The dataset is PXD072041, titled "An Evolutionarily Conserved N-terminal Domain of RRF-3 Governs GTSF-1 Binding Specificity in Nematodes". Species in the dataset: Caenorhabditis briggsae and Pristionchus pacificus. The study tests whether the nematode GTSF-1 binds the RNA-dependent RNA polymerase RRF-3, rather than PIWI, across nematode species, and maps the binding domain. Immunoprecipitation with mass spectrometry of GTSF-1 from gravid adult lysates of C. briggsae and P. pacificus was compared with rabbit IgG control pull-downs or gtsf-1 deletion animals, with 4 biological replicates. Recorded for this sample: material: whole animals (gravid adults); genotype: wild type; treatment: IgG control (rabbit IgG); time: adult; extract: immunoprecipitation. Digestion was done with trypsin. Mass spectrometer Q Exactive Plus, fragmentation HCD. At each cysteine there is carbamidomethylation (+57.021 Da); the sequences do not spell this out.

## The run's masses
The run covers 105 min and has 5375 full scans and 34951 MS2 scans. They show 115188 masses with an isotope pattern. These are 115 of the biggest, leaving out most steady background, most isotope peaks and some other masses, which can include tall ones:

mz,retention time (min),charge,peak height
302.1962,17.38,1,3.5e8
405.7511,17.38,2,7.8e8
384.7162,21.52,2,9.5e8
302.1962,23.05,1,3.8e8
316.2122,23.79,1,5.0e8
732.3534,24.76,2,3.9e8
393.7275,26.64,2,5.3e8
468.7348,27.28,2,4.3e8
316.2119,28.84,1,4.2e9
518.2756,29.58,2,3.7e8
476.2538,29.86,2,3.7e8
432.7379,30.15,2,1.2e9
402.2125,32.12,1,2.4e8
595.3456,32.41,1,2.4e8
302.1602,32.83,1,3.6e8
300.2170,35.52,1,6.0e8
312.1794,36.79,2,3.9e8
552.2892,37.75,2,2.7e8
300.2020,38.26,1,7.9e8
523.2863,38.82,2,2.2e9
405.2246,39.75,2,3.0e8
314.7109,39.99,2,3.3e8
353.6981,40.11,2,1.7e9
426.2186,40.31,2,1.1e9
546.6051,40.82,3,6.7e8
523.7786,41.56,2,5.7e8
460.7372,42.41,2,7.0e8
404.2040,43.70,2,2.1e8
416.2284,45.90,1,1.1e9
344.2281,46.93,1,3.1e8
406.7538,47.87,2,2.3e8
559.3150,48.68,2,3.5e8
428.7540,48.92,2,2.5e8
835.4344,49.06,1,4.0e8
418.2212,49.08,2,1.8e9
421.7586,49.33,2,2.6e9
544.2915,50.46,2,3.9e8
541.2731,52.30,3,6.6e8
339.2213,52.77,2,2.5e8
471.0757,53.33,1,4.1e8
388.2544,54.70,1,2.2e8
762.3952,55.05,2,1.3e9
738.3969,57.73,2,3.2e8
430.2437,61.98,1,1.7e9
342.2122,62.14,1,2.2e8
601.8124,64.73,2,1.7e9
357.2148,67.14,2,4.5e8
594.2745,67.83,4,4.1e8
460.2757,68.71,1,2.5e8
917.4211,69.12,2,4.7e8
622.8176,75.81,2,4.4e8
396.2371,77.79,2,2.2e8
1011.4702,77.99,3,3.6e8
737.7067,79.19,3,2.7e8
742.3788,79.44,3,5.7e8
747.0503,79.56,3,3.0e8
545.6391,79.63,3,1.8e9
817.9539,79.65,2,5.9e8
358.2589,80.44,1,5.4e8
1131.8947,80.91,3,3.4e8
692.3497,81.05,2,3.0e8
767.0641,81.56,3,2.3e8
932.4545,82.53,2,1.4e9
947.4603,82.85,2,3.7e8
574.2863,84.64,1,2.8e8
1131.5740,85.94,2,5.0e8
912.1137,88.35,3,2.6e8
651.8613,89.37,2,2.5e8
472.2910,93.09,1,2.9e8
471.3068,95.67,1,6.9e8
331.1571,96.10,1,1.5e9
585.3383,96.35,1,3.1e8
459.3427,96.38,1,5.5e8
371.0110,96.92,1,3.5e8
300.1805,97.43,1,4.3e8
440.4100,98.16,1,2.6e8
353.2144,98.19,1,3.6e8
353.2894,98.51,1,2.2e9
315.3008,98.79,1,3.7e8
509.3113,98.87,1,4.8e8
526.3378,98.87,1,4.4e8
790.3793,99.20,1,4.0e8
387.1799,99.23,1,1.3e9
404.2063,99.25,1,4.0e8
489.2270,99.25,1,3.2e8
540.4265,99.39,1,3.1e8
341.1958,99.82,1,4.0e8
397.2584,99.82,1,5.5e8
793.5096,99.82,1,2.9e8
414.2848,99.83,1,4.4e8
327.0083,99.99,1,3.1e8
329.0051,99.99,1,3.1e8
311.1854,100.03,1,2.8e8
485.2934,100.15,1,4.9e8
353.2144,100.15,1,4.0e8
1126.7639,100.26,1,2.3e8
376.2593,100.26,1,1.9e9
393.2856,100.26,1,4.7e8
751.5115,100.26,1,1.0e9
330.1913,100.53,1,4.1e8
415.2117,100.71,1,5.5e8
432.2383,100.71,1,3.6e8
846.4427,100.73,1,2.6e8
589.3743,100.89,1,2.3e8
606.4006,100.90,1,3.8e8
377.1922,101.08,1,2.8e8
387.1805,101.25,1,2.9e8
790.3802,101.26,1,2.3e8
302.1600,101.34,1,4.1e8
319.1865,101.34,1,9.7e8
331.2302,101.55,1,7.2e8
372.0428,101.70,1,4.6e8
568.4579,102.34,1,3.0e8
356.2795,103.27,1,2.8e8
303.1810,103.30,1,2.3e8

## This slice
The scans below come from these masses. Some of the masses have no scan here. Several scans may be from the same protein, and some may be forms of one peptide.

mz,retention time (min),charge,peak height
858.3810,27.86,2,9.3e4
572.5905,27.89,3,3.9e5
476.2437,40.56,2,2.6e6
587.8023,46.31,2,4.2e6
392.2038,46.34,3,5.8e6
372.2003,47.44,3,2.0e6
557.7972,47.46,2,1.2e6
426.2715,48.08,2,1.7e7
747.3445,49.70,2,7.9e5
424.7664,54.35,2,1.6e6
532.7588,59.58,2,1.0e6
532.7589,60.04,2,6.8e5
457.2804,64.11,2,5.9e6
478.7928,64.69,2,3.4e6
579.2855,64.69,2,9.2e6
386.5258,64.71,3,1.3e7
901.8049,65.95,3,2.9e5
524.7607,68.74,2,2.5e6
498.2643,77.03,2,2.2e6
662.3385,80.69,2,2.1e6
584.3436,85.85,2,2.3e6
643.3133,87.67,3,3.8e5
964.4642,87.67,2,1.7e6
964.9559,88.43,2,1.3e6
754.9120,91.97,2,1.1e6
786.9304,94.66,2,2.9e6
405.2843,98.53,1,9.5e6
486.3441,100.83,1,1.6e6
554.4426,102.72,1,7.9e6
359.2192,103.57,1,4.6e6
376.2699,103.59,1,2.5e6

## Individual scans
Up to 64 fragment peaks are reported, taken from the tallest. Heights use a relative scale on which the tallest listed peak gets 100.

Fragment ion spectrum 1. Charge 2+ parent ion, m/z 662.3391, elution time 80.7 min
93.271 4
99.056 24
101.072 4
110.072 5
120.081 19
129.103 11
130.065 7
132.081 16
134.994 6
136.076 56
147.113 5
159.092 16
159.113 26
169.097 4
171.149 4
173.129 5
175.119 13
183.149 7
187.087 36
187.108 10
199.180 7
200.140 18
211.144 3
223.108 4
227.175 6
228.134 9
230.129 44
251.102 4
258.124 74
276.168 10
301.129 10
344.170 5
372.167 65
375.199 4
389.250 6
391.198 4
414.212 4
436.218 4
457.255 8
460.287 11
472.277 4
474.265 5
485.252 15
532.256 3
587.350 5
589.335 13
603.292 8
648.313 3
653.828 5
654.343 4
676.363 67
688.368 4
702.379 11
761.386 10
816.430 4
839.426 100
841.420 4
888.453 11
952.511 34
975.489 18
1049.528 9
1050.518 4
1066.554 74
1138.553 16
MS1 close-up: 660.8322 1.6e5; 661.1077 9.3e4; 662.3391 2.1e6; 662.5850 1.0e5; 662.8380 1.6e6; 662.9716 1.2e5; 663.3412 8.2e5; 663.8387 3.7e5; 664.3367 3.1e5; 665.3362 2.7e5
What each peak is: 175.119 = y1 | 276.168 = y2 | 389.250 = y3 | 460.287 = y4 | 589.335 = y5 | 676.363 = y6 | 839.426 = y7 | 952.511 = y8 | 1066.554 = y9 | 258.124 = b2 | 372.167 = b3 | 485.252 = b4 | 648.313 = b5 | 1049.528 = y9-NH3 | 230.129 = a2 | 344.170 = a3 | 457.255 = a4 | 653.828 = precursor-NH3++ | 200.140 = internal-NL-CO | 223.108 = internal-YS-CO | 228.134 = internal-NL | 251.102 = internal-YS | 301.129 = internal-WN | 391.198 = internal-NLY | 414.212 = internal-WNL | 136.076 = immonium Y | 159.092 = immonium W
Matches:
* AWNLYSEALTR | 99%

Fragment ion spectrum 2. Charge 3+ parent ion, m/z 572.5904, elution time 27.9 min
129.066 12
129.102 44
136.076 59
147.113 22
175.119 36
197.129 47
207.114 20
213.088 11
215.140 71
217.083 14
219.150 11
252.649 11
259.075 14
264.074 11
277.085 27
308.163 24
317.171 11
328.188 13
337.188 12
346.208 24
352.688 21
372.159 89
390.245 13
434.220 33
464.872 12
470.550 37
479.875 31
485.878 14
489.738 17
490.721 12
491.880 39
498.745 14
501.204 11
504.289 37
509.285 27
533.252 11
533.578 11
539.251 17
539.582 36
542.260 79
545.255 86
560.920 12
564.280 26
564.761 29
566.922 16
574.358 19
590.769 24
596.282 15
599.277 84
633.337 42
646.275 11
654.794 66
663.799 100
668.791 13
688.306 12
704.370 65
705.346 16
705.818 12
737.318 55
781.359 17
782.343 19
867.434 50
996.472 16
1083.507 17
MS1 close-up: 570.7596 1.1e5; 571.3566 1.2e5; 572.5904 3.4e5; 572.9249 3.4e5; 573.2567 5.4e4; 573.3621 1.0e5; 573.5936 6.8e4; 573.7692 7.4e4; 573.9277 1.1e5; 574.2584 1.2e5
What each peak is: 175.119 = y1 | 390.245 = y3 | 504.289 = y4 | 252.649 = y4++ | 633.337 = y5 | 317.171 = y5++ | 704.370 = y6 | 352.688 = y6++ | 867.434 = y7 | 434.220 = y7++ | 996.472 = y8 | 498.745 = y8++ | 1083.507 = y9 | 542.260 = y9++ | 599.277 = y10++ | 663.799 = y11++ | 737.318 = y12++ | 491.880 = y12+++ | 308.163 = y5-H2O++ | 489.738 = y8-H2O++ | 533.252 = y9-H2O++ | 590.769 = y10-NH3++ | 654.794 = y11-H2O++ | 372.159 = b3-H2O | 501.204 = b4-H2O | 215.140 = a2 | 217.083 = internal-SE | 259.075 = internal-M(ox)E-H2O | 277.085 = internal-M(ox)E | 136.076 = immonium Y
Matches:
* ELM(ox)ENSEYAENSKR | 99%

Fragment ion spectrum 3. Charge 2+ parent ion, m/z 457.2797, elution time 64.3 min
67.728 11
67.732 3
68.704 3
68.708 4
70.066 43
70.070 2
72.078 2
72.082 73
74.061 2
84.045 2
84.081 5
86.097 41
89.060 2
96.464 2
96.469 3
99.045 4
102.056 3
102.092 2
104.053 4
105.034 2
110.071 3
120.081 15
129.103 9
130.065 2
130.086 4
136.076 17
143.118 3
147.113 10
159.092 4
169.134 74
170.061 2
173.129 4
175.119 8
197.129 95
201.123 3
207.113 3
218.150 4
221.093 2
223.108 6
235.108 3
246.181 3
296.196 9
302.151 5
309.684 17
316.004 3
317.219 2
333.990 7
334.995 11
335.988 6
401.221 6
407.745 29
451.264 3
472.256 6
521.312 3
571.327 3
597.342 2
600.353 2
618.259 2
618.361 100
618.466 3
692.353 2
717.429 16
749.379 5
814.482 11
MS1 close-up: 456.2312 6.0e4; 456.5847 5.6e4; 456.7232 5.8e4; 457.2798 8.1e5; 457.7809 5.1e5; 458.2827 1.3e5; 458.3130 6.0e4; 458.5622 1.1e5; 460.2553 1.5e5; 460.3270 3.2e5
What each peak is: 147.113 = y1 | 218.150 = y2 | 317.219 = y3 | 521.312 = y5 | 618.361 = y6 | 309.684 = y6++ | 717.429 = y7 | 814.482 = y8 | 407.745 = y8++ | 197.129 = b2 | 296.196 = b3 | 597.342 = b6 | 129.103 = y1-H2O | 130.086 = y1-NH3 | 201.123 = y2-NH3 | 169.134 = a2 | 302.151 = internal-PGF | 401.221 = internal-VPGF | 472.256 = internal-PGFVA | 70.066 = immonium P | 72.082 = immonium V | 84.081 = immonium K-NH3 | 120.081 = immonium F
Matches:
* VPVPGFVAK | 99%

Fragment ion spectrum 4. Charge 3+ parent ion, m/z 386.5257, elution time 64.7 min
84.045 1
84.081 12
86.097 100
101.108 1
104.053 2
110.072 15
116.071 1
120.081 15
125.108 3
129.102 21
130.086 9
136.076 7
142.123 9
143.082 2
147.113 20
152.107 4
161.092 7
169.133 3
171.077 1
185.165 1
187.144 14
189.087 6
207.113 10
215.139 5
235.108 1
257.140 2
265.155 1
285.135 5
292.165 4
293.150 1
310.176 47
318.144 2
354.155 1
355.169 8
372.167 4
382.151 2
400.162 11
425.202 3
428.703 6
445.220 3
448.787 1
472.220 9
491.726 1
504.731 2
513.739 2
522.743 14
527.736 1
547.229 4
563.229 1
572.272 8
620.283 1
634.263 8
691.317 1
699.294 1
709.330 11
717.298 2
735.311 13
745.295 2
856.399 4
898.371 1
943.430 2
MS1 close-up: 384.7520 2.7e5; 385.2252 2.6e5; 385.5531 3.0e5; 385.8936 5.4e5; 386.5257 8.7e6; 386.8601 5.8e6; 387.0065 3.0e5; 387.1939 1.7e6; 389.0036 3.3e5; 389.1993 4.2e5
What each peak is: 147.113 = y1 | 310.176 = y2 | 425.202 = y3 | 572.272 = y4 | 709.330 = y5 | 355.169 = y5++ | 856.399 = y6 | 428.703 = y6++ | 943.430 = y7 | 472.220 = y7++ | 522.743 = y8++ | 215.139 = b2 | 129.102 = y1-H2O | 130.086 = y1-NH3 | 292.165 = y2-H2O | 293.150 = y2-NH3 | 691.317 = y5-H2O | 513.739 = y8-H2O++ | 187.144 = a2 | 161.092 = internal-TS-CO | 171.077 = internal-TS-H2O | 189.087 = internal-TS | 207.113 = internal-SF-CO | 235.108 = internal-SF | 257.140 = internal-FH-CO | 285.135 = internal-FH | 354.155 = internal-SFH-H2O | 372.167 = internal-SFH | 400.162 = internal-HFD | 547.229 = internal-FHFD | 563.229 = internal-HFDY | 84.081 = immonium K-NH3 | 86.097 = immonium L/I | 101.108 = immonium K | 110.072 = immonium H | 120.081 = immonium F | 136.076 = immonium Y
Matches:
* LTSFHFDYK | 99%

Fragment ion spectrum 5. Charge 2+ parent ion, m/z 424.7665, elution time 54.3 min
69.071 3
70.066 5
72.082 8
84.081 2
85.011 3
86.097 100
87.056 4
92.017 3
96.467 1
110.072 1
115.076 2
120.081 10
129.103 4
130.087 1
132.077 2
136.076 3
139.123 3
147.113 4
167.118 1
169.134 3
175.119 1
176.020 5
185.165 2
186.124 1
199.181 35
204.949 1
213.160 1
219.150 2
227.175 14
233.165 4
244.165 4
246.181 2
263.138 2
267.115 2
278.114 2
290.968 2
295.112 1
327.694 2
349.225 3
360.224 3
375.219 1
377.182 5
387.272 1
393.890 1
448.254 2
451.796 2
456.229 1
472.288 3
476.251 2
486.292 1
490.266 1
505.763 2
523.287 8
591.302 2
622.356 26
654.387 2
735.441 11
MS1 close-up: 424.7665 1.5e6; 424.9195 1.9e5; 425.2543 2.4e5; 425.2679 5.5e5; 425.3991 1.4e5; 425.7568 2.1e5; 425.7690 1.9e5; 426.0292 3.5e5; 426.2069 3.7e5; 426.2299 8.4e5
What each peak is: 147.113 = y1 | 246.181 = y2 | 360.224 = y3 | 523.287 = y4 | 622.356 = y5 | 735.441 = y6 | 227.175 = b2 | 129.103 = y1-H2O | 130.087 = y1-NH3 | 199.181 = a2 | 185.165 = internal-LV-CO | 213.160 = internal-LV | 263.138 = internal-VY | 278.114 = internal-YN | 377.182 = internal-VYN | 476.251 = internal-VYNV | 490.266 = internal-LVYN | 72.082 = immonium V | 84.081 = immonium K-NH3 | 86.097 = immonium L/I | 87.056 = immonium N | 136.076 = immonium Y
Matches:
* ILVYNVK | 95%

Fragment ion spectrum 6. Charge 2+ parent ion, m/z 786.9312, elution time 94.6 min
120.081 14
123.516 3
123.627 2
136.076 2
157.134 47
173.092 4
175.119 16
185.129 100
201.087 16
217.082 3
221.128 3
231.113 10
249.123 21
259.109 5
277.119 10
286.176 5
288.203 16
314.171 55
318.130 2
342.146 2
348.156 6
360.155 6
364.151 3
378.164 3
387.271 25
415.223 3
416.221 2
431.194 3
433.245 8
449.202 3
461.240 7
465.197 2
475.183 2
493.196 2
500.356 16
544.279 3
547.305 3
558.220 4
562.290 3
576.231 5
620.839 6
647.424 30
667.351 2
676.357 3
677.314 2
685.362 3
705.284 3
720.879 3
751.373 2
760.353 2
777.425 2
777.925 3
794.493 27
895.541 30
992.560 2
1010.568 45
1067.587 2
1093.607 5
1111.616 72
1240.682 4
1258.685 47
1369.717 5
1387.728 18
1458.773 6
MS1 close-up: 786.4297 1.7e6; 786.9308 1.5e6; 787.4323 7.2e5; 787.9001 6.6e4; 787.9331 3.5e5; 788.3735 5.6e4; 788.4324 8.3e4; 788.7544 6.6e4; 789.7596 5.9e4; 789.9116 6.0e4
What each peak is: 175.119 = y1 | 288.203 = y2 | 387.271 = y3 | 500.356 = y4 | 647.424 = y5 | 794.493 = y6 | 895.541 = y7 | 1010.568 = y8 | 1111.616 = y9 | 1258.685 = y10 | 1387.728 = y11 | 1458.773 = y12 | 185.129 = b2 | 314.171 = b3 | 461.240 = b4 | 562.290 = b5 | 677.314 = b6 | 992.560 = y8-H2O | 1093.607 = y9-H2O | 547.305 = y9-H2O++ | 1240.682 = y10-H2O | 620.839 = y10-H2O++ | 1369.717 = y11-H2O | 685.362 = y11-H2O++ | 720.879 = y12-H2O++ | 544.279 = b5-H2O | 760.353 = b7-H2O | 157.134 = a2 | 286.176 = a3 | 433.245 = a4 | 777.425 = precursor-H2O++ | 173.092 = internal-AE-CO | 201.087 = internal-AE | 217.082 = internal-TD | 221.128 = internal-FT-CO | 231.113 = internal-FT-H2O | 249.123 = internal-FT | 259.109 = internal-EF-H2O | 277.119 = internal-EF | 318.130 = internal-TDT | 348.156 = internal-AEF | 360.155 = internal-EFT-H2O | 364.151 = internal-FTD | 378.164 = internal-EFT | 449.202 = internal-AEFT | 465.197 = internal-FTDT | 493.196 = internal-EFTD | 120.081 = immonium F | 777.925 = precursor-H2O++ M+1
Matches:
* LAEFTDTFFIVLR picked at isotope +1 | 99%

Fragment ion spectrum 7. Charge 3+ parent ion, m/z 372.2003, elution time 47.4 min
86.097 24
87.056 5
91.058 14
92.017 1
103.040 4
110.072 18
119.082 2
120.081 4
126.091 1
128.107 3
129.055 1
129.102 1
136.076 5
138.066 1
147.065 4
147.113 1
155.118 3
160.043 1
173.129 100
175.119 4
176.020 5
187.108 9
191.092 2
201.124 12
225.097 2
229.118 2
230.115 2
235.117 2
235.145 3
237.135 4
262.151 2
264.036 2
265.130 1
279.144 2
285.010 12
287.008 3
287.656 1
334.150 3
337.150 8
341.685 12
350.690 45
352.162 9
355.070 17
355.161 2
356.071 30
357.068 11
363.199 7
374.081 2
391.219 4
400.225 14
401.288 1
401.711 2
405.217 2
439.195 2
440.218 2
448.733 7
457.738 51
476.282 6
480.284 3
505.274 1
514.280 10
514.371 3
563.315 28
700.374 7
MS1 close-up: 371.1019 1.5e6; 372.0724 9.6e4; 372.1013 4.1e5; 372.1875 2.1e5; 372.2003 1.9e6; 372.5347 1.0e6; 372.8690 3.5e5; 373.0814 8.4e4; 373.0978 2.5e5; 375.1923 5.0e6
What each peak is: 175.119 = y1 | 262.151 = y2 | 363.199 = y3 | 476.282 = y4 | 563.315 = y5 | 700.374 = y6 | 350.690 = y6++ | 400.225 = y7++ | 457.738 = y8++ | 514.280 = y9++ | 201.124 = b2 | 341.685 = y6-H2O++ | 391.219 = y7-H2O++ | 448.733 = y8-H2O++ | 505.274 = y9-H2O++ | 173.129 = a2 | 225.097 = internal-HS | 229.118 = internal-LD | 237.135 = internal-VH | 352.162 = internal-DVH | 439.195 = internal-DVHS | 86.097 = immonium L/I | 110.072 = immonium H
Matches:
* SLDVHSITSR | 99%

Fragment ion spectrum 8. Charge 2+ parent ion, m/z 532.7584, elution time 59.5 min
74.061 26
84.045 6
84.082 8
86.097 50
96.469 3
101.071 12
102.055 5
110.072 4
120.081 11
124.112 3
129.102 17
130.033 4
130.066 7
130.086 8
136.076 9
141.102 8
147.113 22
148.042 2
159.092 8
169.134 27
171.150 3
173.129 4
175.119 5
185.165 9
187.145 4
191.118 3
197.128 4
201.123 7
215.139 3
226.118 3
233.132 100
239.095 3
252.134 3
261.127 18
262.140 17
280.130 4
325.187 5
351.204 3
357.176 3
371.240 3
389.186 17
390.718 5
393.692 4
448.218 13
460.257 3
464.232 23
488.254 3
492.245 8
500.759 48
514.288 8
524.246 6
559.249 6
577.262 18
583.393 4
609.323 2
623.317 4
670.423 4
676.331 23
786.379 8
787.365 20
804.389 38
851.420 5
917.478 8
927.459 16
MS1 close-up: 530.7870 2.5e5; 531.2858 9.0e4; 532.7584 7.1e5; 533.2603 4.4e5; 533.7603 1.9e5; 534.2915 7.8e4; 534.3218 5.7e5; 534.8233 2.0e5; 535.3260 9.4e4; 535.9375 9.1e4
What each peak is: 147.113 = y1 | 262.140 = y2 | 448.218 = y3 | 577.262 = y4 | 676.331 = y5 | 804.389 = y6 | 917.478 = y7 | 261.127 = b2 | 389.186 = b3 | 488.254 = b4 | 129.102 = y1-H2O | 130.086 = y1-NH3 | 559.249 = y4-H2O | 280.130 = y4-H2O++ | 786.379 = y6-H2O | 787.365 = y6-NH3 | 393.692 = y6-H2O++ | 197.128 = b2-CH4SO | 325.187 = b3-CH4SO | 233.132 = a2 | 460.257 = a4 | 500.759 = precursor-CH4SO++ | 524.246 = precursor-NH3++ | 357.176 = internal-QVE | 84.045 = immonium E-H2O | 84.082 = immonium K-NH3 | 86.097 = immonium L/I | 101.071 = immonium Q | 102.055 = immonium E | 159.092 = immonium W
Matches:
* M(ox)IQVEWDK | 99%

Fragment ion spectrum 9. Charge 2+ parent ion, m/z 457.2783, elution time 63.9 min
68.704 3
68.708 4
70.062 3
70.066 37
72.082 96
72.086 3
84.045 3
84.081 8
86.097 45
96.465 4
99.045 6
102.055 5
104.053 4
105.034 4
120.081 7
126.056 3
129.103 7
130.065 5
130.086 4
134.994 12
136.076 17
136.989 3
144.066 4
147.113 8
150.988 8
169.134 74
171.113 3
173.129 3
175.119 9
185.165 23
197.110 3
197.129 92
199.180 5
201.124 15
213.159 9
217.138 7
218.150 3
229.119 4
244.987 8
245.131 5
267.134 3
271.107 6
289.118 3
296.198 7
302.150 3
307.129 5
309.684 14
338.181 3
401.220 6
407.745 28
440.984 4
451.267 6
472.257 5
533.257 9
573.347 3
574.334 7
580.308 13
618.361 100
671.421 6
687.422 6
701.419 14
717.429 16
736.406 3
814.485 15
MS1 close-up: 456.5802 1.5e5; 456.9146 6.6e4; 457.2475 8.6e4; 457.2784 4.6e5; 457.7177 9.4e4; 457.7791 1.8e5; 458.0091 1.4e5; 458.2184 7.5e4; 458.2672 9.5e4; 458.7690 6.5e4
Same precursor as scan 3 and at about the same time. The peaks in common include that scan's b3, y1, y2, y6, y6++, y7, y8 and y8++.
What each peak is: 147.113 = y1 | 218.150 = y2 | 618.361 = y6 | 309.684 = y6++ | 717.429 = y7 | 814.485 = y8 | 407.745 = y8++ | 197.129 = b2 | 296.198 = b3 | 129.103 = y1-H2O | 130.086 = y1-NH3 | 201.124 = y2-NH3 | 169.134 = a2 | 171.113 = internal-VA | 302.150 = internal-PGF | 401.220 = internal-VPGF | 472.257 = internal-PGFVA | 70.066 = immonium P | 72.082 = immonium V | 84.081 = immonium K-NH3 | 120.081 = immonium F
Matches:
* VPVPGFVAK | 95%

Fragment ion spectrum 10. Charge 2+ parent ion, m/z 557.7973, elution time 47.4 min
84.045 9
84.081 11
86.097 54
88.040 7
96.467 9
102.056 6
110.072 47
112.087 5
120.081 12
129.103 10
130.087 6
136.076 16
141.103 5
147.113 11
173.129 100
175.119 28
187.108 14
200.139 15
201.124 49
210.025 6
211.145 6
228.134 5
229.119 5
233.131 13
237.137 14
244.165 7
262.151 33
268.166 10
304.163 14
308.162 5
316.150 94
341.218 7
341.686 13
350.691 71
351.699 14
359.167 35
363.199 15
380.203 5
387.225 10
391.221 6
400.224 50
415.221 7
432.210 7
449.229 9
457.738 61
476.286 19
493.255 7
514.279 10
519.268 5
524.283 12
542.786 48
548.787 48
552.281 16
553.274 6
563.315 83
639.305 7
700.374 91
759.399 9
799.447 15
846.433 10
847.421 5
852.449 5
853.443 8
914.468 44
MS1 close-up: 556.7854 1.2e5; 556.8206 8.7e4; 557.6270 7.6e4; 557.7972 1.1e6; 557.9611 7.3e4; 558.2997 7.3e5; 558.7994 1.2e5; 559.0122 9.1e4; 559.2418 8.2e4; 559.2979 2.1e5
The same neutral mass as scan 7, at another charge and at about the same time. Shared peaks include that scan's y3, y4, y5, y6, y6++, y7++, y8++ and y9++.
What each peak is: 175.119 = y1 | 262.151 = y2 | 363.199 = y3 | 476.286 = y4 | 563.315 = y5 | 700.374 = y6 | 350.691 = y6++ | 799.447 = y7 | 400.224 = y7++ | 914.468 = y8 | 457.738 = y8++ | 514.279 = y9++ | 201.124 = b2 | 316.150 = b3 | 415.221 = b4 | 552.281 = b5 | 639.305 = b6 | 853.443 = b8 | 341.686 = y6-H2O++ | 391.221 = y7-H2O++ | 449.229 = y8-NH3++ | 173.129 = a2 | 387.225 = a4 | 524.283 = a5 | 548.787 = precursor-H2O++ | 229.119 = internal-LD | 237.137 = internal-VH | 86.097 = immonium L/I | 88.040 = immonium D | 110.072 = immonium H | 112.087 = immonium R-NH3
Matches:
* SLDVHSITSR | 99%

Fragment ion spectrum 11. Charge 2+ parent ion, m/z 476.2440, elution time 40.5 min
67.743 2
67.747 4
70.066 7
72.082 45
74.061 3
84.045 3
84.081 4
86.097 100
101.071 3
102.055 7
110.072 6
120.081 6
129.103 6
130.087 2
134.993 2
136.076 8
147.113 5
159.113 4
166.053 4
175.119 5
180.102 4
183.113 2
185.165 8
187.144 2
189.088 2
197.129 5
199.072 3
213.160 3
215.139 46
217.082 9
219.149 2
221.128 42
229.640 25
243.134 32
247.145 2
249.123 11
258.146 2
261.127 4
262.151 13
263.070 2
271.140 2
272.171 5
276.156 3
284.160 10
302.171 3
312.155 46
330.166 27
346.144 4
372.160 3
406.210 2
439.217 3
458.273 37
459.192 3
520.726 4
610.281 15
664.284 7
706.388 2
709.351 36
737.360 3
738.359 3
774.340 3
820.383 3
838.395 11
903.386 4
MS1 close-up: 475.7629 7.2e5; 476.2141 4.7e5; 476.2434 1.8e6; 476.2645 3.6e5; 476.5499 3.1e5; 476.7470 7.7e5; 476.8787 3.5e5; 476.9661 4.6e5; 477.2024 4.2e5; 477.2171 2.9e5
What each peak is: 147.113 = y1 | 276.156 = y2 | 439.217 = y3 | 610.281 = y5 | 709.351 = y6 | 838.395 = y7 | 243.134 = b2 | 129.103 = y1-H2O | 130.087 = y1-NH3 | 258.146 = y2-H2O | 820.383 = y7-H2O | 215.139 = a2 | 271.140 = internal-VGN | 72.082 = immonium V | 84.045 = immonium E-H2O | 84.081 = immonium K-NH3 | 86.097 = immonium L/I | 102.055 = immonium E | 136.076 = immonium Y
Matches:
* LEVGNYEK | 99%

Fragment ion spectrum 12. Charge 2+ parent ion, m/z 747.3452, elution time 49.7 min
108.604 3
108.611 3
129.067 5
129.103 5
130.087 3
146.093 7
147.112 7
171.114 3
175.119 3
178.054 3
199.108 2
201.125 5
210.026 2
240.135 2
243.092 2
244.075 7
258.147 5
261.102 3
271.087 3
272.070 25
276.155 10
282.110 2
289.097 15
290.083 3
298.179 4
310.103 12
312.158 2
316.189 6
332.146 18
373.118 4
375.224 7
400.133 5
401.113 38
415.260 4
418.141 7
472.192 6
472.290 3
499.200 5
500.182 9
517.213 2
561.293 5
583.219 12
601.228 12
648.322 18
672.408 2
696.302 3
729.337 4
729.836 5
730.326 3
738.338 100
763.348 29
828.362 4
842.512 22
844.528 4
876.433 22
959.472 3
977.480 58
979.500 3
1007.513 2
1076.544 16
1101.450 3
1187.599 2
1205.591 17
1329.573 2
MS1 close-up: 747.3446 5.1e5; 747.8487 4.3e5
What each peak is: 147.112 = y1 | 276.155 = y2 | 375.224 = y3 | 561.293 = y5 | 648.322 = y6 | 763.348 = y7 | 876.433 = y8 | 977.480 = y9 | 1076.544 = y10 | 1205.591 = y11 | 289.097 = b2 | 418.141 = b3 | 517.213 = b4 | 129.103 = y1-H2O | 130.087 = y1-NH3 | 258.147 = y2-H2O | 959.472 = y9-H2O | 271.087 = b2-H2O | 272.070 = b2-NH3 | 400.133 = b3-H2O | 401.113 = b3-NH3 | 499.200 = b4-H2O | 500.182 = b4-NH3 | 601.228 = b5-NH3 | 828.362 = b7-H2O | 1101.450 = b10-H2O | 1329.573 = b12-H2O | 261.102 = a2 | 738.338 = precursor-H2O++ | 201.125 = internal-VT | 290.083 = internal-CE
Matches:
* QCEVTLDSGEVEK | 99%

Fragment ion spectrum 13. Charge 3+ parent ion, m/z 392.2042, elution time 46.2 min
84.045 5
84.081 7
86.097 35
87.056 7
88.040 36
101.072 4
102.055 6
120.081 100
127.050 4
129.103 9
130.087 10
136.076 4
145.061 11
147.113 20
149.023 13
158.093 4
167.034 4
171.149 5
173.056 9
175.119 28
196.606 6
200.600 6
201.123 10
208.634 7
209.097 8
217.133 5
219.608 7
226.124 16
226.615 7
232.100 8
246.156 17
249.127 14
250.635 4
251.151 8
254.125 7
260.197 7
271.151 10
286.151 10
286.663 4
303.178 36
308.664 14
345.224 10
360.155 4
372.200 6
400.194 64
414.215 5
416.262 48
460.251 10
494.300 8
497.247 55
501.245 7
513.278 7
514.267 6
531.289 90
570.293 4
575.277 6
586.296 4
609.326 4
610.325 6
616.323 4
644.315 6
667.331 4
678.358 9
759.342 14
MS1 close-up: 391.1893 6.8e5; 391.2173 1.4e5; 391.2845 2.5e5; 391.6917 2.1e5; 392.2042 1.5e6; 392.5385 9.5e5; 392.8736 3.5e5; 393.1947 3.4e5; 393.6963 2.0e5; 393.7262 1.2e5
What each peak is: 175.119 = y1 | 303.178 = y2 | 416.262 = y3 | 208.634 = y3++ | 531.289 = y4 | 678.358 = y5 | 271.151 = b2 | 400.194 = b3 | 200.600 = b3++ | 497.247 = b4 | 249.127 = b4++ | 644.315 = b5 | 759.342 = b6 | 158.093 = y1-NH3 | 286.151 = y2-NH3 | 513.278 = y4-H2O | 514.267 = y4-NH3 | 254.125 = b2-NH3 | 87.056 = a1 | 372.200 = a3 | 616.323 = a5 | 360.155 = internal-PFD | 84.045 = immonium E-H2O | 86.097 = immonium L/I | 88.040 = immonium D | 101.072 = immonium Q | 102.055 = immonium E | 120.081 = immonium F
Matches:
* NREPFDLQR | 99%

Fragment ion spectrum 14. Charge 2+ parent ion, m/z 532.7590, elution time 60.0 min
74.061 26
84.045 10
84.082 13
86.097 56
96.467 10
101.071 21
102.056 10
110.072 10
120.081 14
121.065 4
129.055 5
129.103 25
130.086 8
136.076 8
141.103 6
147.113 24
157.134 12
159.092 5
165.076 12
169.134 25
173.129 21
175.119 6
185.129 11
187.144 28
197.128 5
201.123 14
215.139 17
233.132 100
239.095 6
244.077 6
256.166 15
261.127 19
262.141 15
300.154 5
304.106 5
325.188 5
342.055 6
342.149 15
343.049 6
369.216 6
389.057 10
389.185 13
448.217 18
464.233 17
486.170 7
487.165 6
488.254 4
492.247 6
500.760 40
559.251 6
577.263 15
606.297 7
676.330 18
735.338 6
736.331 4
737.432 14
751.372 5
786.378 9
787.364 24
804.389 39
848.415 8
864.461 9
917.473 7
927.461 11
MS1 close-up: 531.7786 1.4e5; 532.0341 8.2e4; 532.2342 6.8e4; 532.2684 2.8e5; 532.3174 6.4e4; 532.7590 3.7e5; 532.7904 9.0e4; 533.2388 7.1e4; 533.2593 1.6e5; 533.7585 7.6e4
Same precursor as scan 8 and at about the same time. Shared peaks include scan 8's b4, y1, y2, y3, y4, y5, y6 and y7.
What each peak is: 147.113 = y1 | 262.141 = y2 | 448.217 = y3 | 577.263 = y4 | 676.330 = y5 | 804.389 = y6 | 917.473 = y7 | 261.127 = b2 | 389.185 = b3 | 488.254 = b4 | 129.103 = y1-H2O | 130.086 = y1-NH3 | 559.251 = y4-H2O | 786.378 = y6-H2O | 787.364 = y6-NH3 | 197.128 = b2-CH4SO | 325.188 = b3-CH4SO | 233.132 = a2 | 500.760 = precursor-CH4SO++ | 84.045 = immonium E-H2O | 84.082 = immonium K-NH3 | 86.097 = immonium L/I | 101.071 = immonium Q | 102.056 = immonium E | 159.092 = immonium W
Matches:
* M(ox)IQVEWDK | 99%

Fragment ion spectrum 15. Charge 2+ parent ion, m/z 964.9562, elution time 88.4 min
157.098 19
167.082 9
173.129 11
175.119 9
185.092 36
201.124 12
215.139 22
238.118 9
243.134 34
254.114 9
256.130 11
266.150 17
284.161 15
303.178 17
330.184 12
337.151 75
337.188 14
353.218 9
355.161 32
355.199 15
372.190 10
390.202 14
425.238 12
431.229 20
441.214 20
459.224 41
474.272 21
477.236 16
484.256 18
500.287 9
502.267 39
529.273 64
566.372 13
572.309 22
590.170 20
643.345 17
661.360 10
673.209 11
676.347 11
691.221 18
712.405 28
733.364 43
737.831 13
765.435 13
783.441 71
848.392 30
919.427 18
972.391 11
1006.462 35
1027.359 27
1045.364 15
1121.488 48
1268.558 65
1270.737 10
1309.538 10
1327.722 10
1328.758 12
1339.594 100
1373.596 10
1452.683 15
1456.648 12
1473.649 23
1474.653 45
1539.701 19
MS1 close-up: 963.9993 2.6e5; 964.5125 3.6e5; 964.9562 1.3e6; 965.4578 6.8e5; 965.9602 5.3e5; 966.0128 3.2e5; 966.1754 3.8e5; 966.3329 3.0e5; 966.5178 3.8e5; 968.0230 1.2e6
What each peak is: 175.119 = y1 | 303.178 = y2 | 529.273 = y4 | 676.347 = y5 | 733.364 = y6 | 848.392 = y7 | 919.427 = y8 | 1006.462 = y9 | 1121.488 = y10 | 1268.558 = y11 | 1339.594 = y12 | 1452.683 = y13 | 1539.701 = y14 | 243.134 = b2 | 390.202 = b3 | 477.236 = b4 | 661.360 = b6 | 372.190 = b3-H2O | 459.224 = b4-H2O | 572.309 = b5-H2O | 643.345 = b6-H2O | 215.139 = a2 | 173.129 = internal-SI-CO | 201.124 = internal-SI | 337.151 = internal-PEQ-H2O | 355.161 = internal-PEQ
Matches:
* ELFSIAFDSAN(deam)GFPEQR | 99%

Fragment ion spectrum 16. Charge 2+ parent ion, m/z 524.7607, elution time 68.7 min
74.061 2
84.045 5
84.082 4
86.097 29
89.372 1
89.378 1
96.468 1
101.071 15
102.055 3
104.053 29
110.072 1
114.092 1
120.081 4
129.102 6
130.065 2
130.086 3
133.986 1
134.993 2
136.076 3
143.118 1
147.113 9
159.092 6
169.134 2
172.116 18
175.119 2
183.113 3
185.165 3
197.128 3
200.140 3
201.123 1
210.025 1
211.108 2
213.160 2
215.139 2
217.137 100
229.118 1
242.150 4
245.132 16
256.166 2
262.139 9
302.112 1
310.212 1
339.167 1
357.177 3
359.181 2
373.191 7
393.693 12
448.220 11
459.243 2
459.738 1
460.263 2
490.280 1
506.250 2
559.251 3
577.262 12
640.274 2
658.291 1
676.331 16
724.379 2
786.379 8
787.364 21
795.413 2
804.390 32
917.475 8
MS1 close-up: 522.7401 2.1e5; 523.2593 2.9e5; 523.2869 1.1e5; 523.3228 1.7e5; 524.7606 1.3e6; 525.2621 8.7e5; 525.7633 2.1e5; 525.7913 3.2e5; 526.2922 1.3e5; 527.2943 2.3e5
Against scan 8, the neutral mass is about 16.00 Da lighter. The peaks in common include scan 8's y1, y2, y3, y4, y5, y6 and y7. Moved by the same mass: that scan's b2 to 245.132, b3 to 373.191.
What each peak is: 147.113 = y1 | 262.139 = y2 | 448.220 = y3 | 577.262 = y4 | 676.331 = y5 | 804.390 = y6 | 917.475 = y7 | 459.243 = y7++ | 245.132 = b2 | 373.191 = b3 | 129.102 = y1-H2O | 130.086 = y1-NH3 | 559.251 = y4-H2O | 786.379 = y6-H2O | 787.364 = y6-NH3 | 393.693 = y6-H2O++ | 217.137 = a2 | 201.123 = internal-VE-CO | 211.108 = internal-VE-H2O | 229.118 = internal-VE | 242.150 = internal-IQ | 302.112 = internal-WD | 339.167 = internal-QVE-H2O | 357.177 = internal-QVE | 84.045 = immonium E-H2O | 84.082 = immonium K-NH3 | 86.097 = immonium L/I | 101.071 = immonium Q | 102.055 = immonium E | 104.053 = immonium M | 159.092 = immonium W
Matches:
* MIQVEWDK | 99%

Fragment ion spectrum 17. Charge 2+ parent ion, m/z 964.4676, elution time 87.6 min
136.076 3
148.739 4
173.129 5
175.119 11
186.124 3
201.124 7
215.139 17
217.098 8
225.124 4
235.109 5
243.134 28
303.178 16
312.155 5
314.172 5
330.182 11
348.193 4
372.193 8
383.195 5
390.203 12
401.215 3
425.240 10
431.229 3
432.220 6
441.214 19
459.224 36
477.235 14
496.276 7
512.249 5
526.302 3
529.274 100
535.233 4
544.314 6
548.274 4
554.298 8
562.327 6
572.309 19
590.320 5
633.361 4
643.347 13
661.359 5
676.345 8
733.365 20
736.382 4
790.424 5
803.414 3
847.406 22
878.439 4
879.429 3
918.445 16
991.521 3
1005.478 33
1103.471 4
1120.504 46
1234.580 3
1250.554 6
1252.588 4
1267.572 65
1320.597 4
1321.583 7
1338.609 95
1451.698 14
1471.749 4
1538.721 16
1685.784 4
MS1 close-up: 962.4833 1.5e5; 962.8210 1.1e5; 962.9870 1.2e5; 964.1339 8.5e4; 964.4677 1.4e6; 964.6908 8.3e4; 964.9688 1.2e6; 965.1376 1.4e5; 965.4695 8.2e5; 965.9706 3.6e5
Against scan 15, the neutral mass is about 0.98 Da lighter. Recurring here: scan 15's b3, b4, b6, y1, y2, y4, y5 and y6. Shifted by that mass: scan 15's y7 to 847.406, y8 to 918.445, y9 to 1005.478, y10 to 1120.504, y11 to 1267.572.
What each peak is: 175.119 = y1 | 303.178 = y2 | 432.220 = y3 | 529.274 = y4 | 676.345 = y5 | 733.365 = y6 | 847.406 = y7 | 918.445 = y8 | 1005.478 = y9 | 1120.504 = y10 | 1267.572 = y11 | 1338.609 = y12 | 1451.698 = y13 | 1538.721 = y14 | 1685.784 = y15 | 243.134 = b2 | 390.203 = b3 | 477.235 = b4 | 590.320 = b5 | 661.359 = b6 | 1252.588 = b12 | 512.249 = y4-NH3 | 1103.471 = y10-NH3 | 1250.554 = y11-NH3 | 1320.597 = y12-H2O | 1321.583 = y12-NH3 | 225.124 = b2-H2O | 372.193 = b3-H2O | 459.224 = b4-H2O | 572.309 = b5-H2O | 643.347 = b6-H2O | 1234.580 = b12-H2O | 215.139 = a2 | 562.327 = a5 | 633.361 = a6 | 173.129 = internal-SI-CO | 201.124 = internal-SI | 217.098 = internal-FS-H2O | 235.109 = internal-FS | 330.182 = internal-LFS-H2O | 348.193 = internal-LFS
Matches:
* ELFSIAFDSANGFPEQR | 99%

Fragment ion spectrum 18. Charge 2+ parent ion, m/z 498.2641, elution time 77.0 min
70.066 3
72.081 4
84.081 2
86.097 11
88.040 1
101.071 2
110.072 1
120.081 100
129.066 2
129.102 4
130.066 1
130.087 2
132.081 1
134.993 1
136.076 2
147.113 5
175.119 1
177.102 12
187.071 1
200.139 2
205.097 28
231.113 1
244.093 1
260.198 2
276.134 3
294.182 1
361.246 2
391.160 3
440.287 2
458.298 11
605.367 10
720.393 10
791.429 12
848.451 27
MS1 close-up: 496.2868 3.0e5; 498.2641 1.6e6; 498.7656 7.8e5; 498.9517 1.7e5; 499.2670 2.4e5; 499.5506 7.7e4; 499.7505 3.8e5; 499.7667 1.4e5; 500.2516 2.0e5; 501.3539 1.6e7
What each peak is: 147.113 = y1 | 260.198 = y2 | 361.246 = y3 | 458.298 = y4 | 605.367 = y5 | 720.393 = y6 | 791.429 = y7 | 848.451 = y8 | 205.097 = b2 | 276.134 = b3 | 391.160 = b4 | 129.102 = y1-H2O | 130.087 = y1-NH3 | 440.287 = y4-H2O | 294.182 = y5-H2O++ | 177.102 = a2 | 101.071 = internal-GA-CO | 129.066 = internal-GA | 187.071 = internal-AD | 244.093 = internal-GAD | 70.066 = immonium P | 84.081 = immonium K-NH3 | 86.097 = immonium L/I | 88.040 = immonium D | 120.081 = immonium F
Matches:
* FGADFPTLK | 99%

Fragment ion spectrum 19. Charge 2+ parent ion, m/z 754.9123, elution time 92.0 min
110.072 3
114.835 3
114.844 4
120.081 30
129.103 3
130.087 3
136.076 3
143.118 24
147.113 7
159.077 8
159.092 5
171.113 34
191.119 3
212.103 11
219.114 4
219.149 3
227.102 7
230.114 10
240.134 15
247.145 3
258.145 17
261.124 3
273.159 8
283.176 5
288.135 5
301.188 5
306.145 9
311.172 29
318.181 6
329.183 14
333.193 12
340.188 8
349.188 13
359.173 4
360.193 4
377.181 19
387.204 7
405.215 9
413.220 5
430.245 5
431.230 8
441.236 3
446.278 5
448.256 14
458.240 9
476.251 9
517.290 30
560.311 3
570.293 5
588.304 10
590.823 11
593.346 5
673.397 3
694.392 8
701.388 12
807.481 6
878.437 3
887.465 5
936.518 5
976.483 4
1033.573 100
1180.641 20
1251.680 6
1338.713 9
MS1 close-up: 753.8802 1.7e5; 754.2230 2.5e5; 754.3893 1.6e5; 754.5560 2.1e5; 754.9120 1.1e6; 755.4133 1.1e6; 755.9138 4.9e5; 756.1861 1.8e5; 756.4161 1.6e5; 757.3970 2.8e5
What each peak is: 147.113 = y1 | 333.193 = y2 | 446.278 = y3 | 593.346 = y4 | 694.392 = y5 | 807.481 = y6 | 936.518 = y7 | 1033.573 = y8 | 517.290 = y8++ | 1180.641 = y9 | 590.823 = y9++ | 1251.680 = y10 | 1338.713 = y11 | 171.113 = b2 | 258.145 = b3 | 329.183 = b4 | 476.251 = b5 | 129.103 = y1-H2O | 130.087 = y1-NH3 | 240.134 = b3-H2O | 311.172 = b4-H2O | 458.240 = b5-H2O | 143.118 = a2 | 301.188 = a4 | 448.256 = a5 | 159.077 = internal-AS | 191.119 = internal-AF-CO | 212.103 = internal-ASA-H2O | 219.114 = internal-AF | 227.102 = internal-PE | 230.114 = internal-ASA | 288.135 = internal-SAF-H2O | 306.145 = internal-SAF | 340.188 = internal-PEI | 377.181 = internal-ASAF | 441.236 = internal-PEIT | 588.304 = internal-PEITF | 701.388 = internal-PEITFI | 120.081 = immonium F | 159.092 = immonium W
Matches:
* VASAFPEITFIWK | 99%

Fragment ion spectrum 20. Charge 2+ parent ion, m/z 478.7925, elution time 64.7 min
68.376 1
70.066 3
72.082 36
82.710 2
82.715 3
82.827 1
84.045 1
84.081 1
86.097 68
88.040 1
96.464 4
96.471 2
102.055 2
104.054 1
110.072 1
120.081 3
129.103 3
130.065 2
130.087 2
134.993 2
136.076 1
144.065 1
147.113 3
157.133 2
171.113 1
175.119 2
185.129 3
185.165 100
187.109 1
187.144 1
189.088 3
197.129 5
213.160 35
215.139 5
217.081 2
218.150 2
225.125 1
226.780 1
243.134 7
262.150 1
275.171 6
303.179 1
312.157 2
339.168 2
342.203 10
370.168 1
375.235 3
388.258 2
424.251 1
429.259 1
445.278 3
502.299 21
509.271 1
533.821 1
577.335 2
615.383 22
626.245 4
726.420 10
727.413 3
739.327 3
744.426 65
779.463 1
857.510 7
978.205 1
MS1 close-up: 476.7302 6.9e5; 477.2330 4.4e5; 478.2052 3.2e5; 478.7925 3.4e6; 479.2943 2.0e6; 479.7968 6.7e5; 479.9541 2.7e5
What each peak is: 147.113 = y1 | 218.150 = y2 | 275.171 = y3 | 388.258 = y4 | 445.278 = y5 | 502.299 = y6 | 615.383 = y7 | 744.426 = y8 | 857.510 = y9 | 429.259 = y9++ | 213.160 = b2 | 342.203 = b3 | 129.103 = y1-H2O | 130.087 = y1-NH3 | 726.420 = y8-H2O | 185.165 = a2 | 171.113 = internal-IG | 215.139 = internal-IE-CO | 225.125 = internal-IE-H2O | 243.134 = internal-IE | 72.082 = immonium V | 84.045 = immonium E-H2O | 84.081 = immonium K-NH3 | 86.097 = immonium L/I | 102.055 = immonium E
Matches:
* VIEIGGLGAK | 99%

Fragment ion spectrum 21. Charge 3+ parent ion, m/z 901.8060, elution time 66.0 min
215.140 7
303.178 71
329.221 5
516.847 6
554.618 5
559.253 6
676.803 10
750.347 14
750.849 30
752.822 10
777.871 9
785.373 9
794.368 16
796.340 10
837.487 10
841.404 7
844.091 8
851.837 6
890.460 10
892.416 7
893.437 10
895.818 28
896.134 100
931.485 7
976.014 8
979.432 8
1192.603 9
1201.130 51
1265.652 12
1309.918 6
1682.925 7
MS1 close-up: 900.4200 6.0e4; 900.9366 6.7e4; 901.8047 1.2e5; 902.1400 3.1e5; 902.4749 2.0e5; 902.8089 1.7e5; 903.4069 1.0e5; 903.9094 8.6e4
What each peak is: none
Matches: no peptide assigned

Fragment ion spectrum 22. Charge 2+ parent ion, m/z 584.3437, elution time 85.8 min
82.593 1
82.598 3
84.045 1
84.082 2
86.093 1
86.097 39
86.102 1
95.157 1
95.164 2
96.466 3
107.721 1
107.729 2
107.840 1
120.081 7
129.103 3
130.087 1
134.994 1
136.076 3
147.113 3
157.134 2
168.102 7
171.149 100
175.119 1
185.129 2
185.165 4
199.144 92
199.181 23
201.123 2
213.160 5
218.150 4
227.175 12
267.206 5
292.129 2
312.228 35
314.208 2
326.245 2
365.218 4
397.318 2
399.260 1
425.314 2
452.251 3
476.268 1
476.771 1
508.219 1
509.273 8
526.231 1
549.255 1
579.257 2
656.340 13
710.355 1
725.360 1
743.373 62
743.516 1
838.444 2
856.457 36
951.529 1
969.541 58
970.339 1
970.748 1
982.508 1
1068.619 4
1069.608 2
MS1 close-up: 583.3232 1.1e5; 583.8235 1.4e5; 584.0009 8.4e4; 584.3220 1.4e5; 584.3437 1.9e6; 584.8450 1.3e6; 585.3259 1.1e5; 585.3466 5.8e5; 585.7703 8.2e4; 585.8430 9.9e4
What each peak is: 147.113 = y1 | 218.150 = y2 | 365.218 = y3 | 452.251 = y4 | 509.273 = y5 | 656.340 = y6 | 743.373 = y7 | 856.457 = y8 | 969.541 = y9 | 1068.619 = y10 | 199.144 = b2 | 312.228 = b3 | 425.314 = b4 | 129.103 = y1-H2O | 130.087 = y1-NH3 | 201.123 = y2-NH3 | 725.360 = y7-H2O | 838.444 = y8-H2O | 951.529 = y9-H2O | 476.268 = y9-H2O++ | 171.149 = a2 | 397.318 = a4 | 185.165 = internal-VL-CO | 199.181 = internal-LI-CO | 213.160 = internal-VL | 227.175 = internal-LI | 292.129 = internal-SFG | 314.208 = internal-LIS | 326.245 = internal-VLI | 84.082 = immonium K-NH3 | 86.097 = immonium L/I | 120.081 = immonium F | 476.771 = y9-H2O++ M+1
Matches:
* VVLISFGSFAK | 99%

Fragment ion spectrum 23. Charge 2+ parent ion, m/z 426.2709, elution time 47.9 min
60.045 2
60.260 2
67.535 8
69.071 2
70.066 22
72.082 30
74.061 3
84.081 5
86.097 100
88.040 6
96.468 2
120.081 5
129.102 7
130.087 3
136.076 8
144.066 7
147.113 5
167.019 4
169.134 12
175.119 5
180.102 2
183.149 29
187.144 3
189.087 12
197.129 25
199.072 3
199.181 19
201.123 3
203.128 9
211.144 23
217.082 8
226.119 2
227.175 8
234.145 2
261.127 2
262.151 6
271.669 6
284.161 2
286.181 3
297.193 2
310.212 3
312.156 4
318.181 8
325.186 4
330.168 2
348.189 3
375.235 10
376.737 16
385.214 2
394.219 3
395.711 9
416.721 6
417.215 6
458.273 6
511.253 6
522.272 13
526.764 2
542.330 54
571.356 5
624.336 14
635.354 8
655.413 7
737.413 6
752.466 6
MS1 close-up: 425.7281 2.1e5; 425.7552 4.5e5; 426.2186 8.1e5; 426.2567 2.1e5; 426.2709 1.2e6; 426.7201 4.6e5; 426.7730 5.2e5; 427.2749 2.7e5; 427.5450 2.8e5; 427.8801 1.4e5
What each peak is: 147.113 = y1 | 542.330 = y6 | 271.669 = y6++ | 655.413 = y7 | 752.466 = y8 | 376.737 = y8++ | 197.129 = b2 | 310.212 = b3 | 129.102 = y1-H2O | 130.087 = y1-NH3 | 201.123 = y2-NH3 | 169.134 = a2 | 183.149 = internal-PI-CO | 211.144 = internal-PI | 226.119 = internal-PGA | 325.186 = internal-PGAV | 70.066 = immonium P | 72.082 = immonium V | 84.081 = immonium K-NH3 | 86.097 = immonium L/I
Matches:
* VPIPGAVAK | 50%
* other | 50%

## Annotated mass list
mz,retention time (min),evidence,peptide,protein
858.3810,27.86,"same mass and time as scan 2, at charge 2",ELM(ox)ENSEYAENSKR,glucuronosyltransferase (A0A2A6CTE9)
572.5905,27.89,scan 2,ELM(ox)ENSEYAENSKR,glucuronosyltransferase (A0A2A6CTE9)
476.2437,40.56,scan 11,LEVGNYEK,glucuronosyltransferase (A0A2A6CTE9)
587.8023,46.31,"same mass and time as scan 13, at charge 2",NREPFDLQR,Elongation of very long chain fatty acids protein (A0A454Y240)
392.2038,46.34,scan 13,NREPFDLQR,Elongation of very long chain fatty acids protein (A0A454Y240)
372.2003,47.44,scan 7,SLDVHSITSR,glucuronosyltransferase (A0A2A6CTE9)
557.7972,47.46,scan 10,SLDVHSITSR,glucuronosyltransferase (A0A2A6CTE9)
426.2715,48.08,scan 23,VPIPGAVAK (only a guess),"Elongation of very long chain fatty acids protein (A0A454Y240), if the peptide is right"
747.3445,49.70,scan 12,QCEVTLDSGEVEK,glucuronosyltransferase (A0A2A6CTE9)
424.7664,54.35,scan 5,ILVYNVK,glucuronosyltransferase (A0A2A6CTE9)
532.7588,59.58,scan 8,M(ox)IQVEWDK,Elongation of very long chain fatty acids protein (A0A454Y240)
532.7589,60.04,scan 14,M(ox)IQVEWDK,Elongation of very long chain fatty acids protein (A0A454Y240)
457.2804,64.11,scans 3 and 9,VPVPGFVAK,a variant or close relative of Elongation of very long chain fatty acids protein (A0A454Y240)
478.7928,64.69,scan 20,VIEIGGLGAK,glucuronosyltransferase (A0A2A6CTE9)
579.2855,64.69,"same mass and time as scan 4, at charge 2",LTSFHFDYK,Elongation of very long chain fatty acids protein (A0A454Y240)
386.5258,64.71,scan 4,LTSFHFDYK,Elongation of very long chain fatty acids protein (A0A454Y240)
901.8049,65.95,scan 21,unlabelled,-
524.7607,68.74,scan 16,MIQVEWDK,Elongation of very long chain fatty acids protein (A0A454Y240)
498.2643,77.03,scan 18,FGADFPTLK,glucuronosyltransferase (A0A2A6CTE9)
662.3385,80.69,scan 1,AWNLYSEALTR,glucuronosyltransferase (A0A2A6CTE9)
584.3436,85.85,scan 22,VVLISFGSFAK,glucuronosyltransferase (A0A2A6CTE9)
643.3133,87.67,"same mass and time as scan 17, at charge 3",ELFSIAFDSANGFPEQR,Elongation of very long chain fatty acids protein (A0A454Y240)
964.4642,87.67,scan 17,ELFSIAFDSANGFPEQR,Elongation of very long chain fatty acids protein (A0A454Y240)
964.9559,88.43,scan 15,ELFSIAFDSAN(deam)GFPEQR,Elongation of very long chain fatty acids protein (A0A454Y240)
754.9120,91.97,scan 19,VASAFPEITFIWK,glucuronosyltransferase (A0A2A6CTE9)
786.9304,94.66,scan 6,LAEFTDTFFIVLR picked at isotope +1,Elongation of very long chain fatty acids protein (A0A454Y240)
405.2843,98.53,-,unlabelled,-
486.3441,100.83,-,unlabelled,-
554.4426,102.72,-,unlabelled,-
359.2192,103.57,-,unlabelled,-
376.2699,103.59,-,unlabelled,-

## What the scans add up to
- Scans 1, 2, 5, 7, 10, 11, 12, 18, 19, 20 and 22: 10 peptides of glucuronosyltransferase (WBGene00277480, A0A2A6CTE9, Pristionchus pacificus). These scans cover residues 19-25, 116-128, 190-210, 228-236, 263-272, 291-301, 316-328, 413-420 and 427-440 of its 2318 residues.
- Scans 3, 4, 6, 8, 9, 13, 14, 15, 16 and 17: 6 peptides of Elongation of very long chain fatty acids protein (WBGene00092910, A0A454Y240, Pristionchus pacificus) or of its close relatives. Scan 23 may belong here too.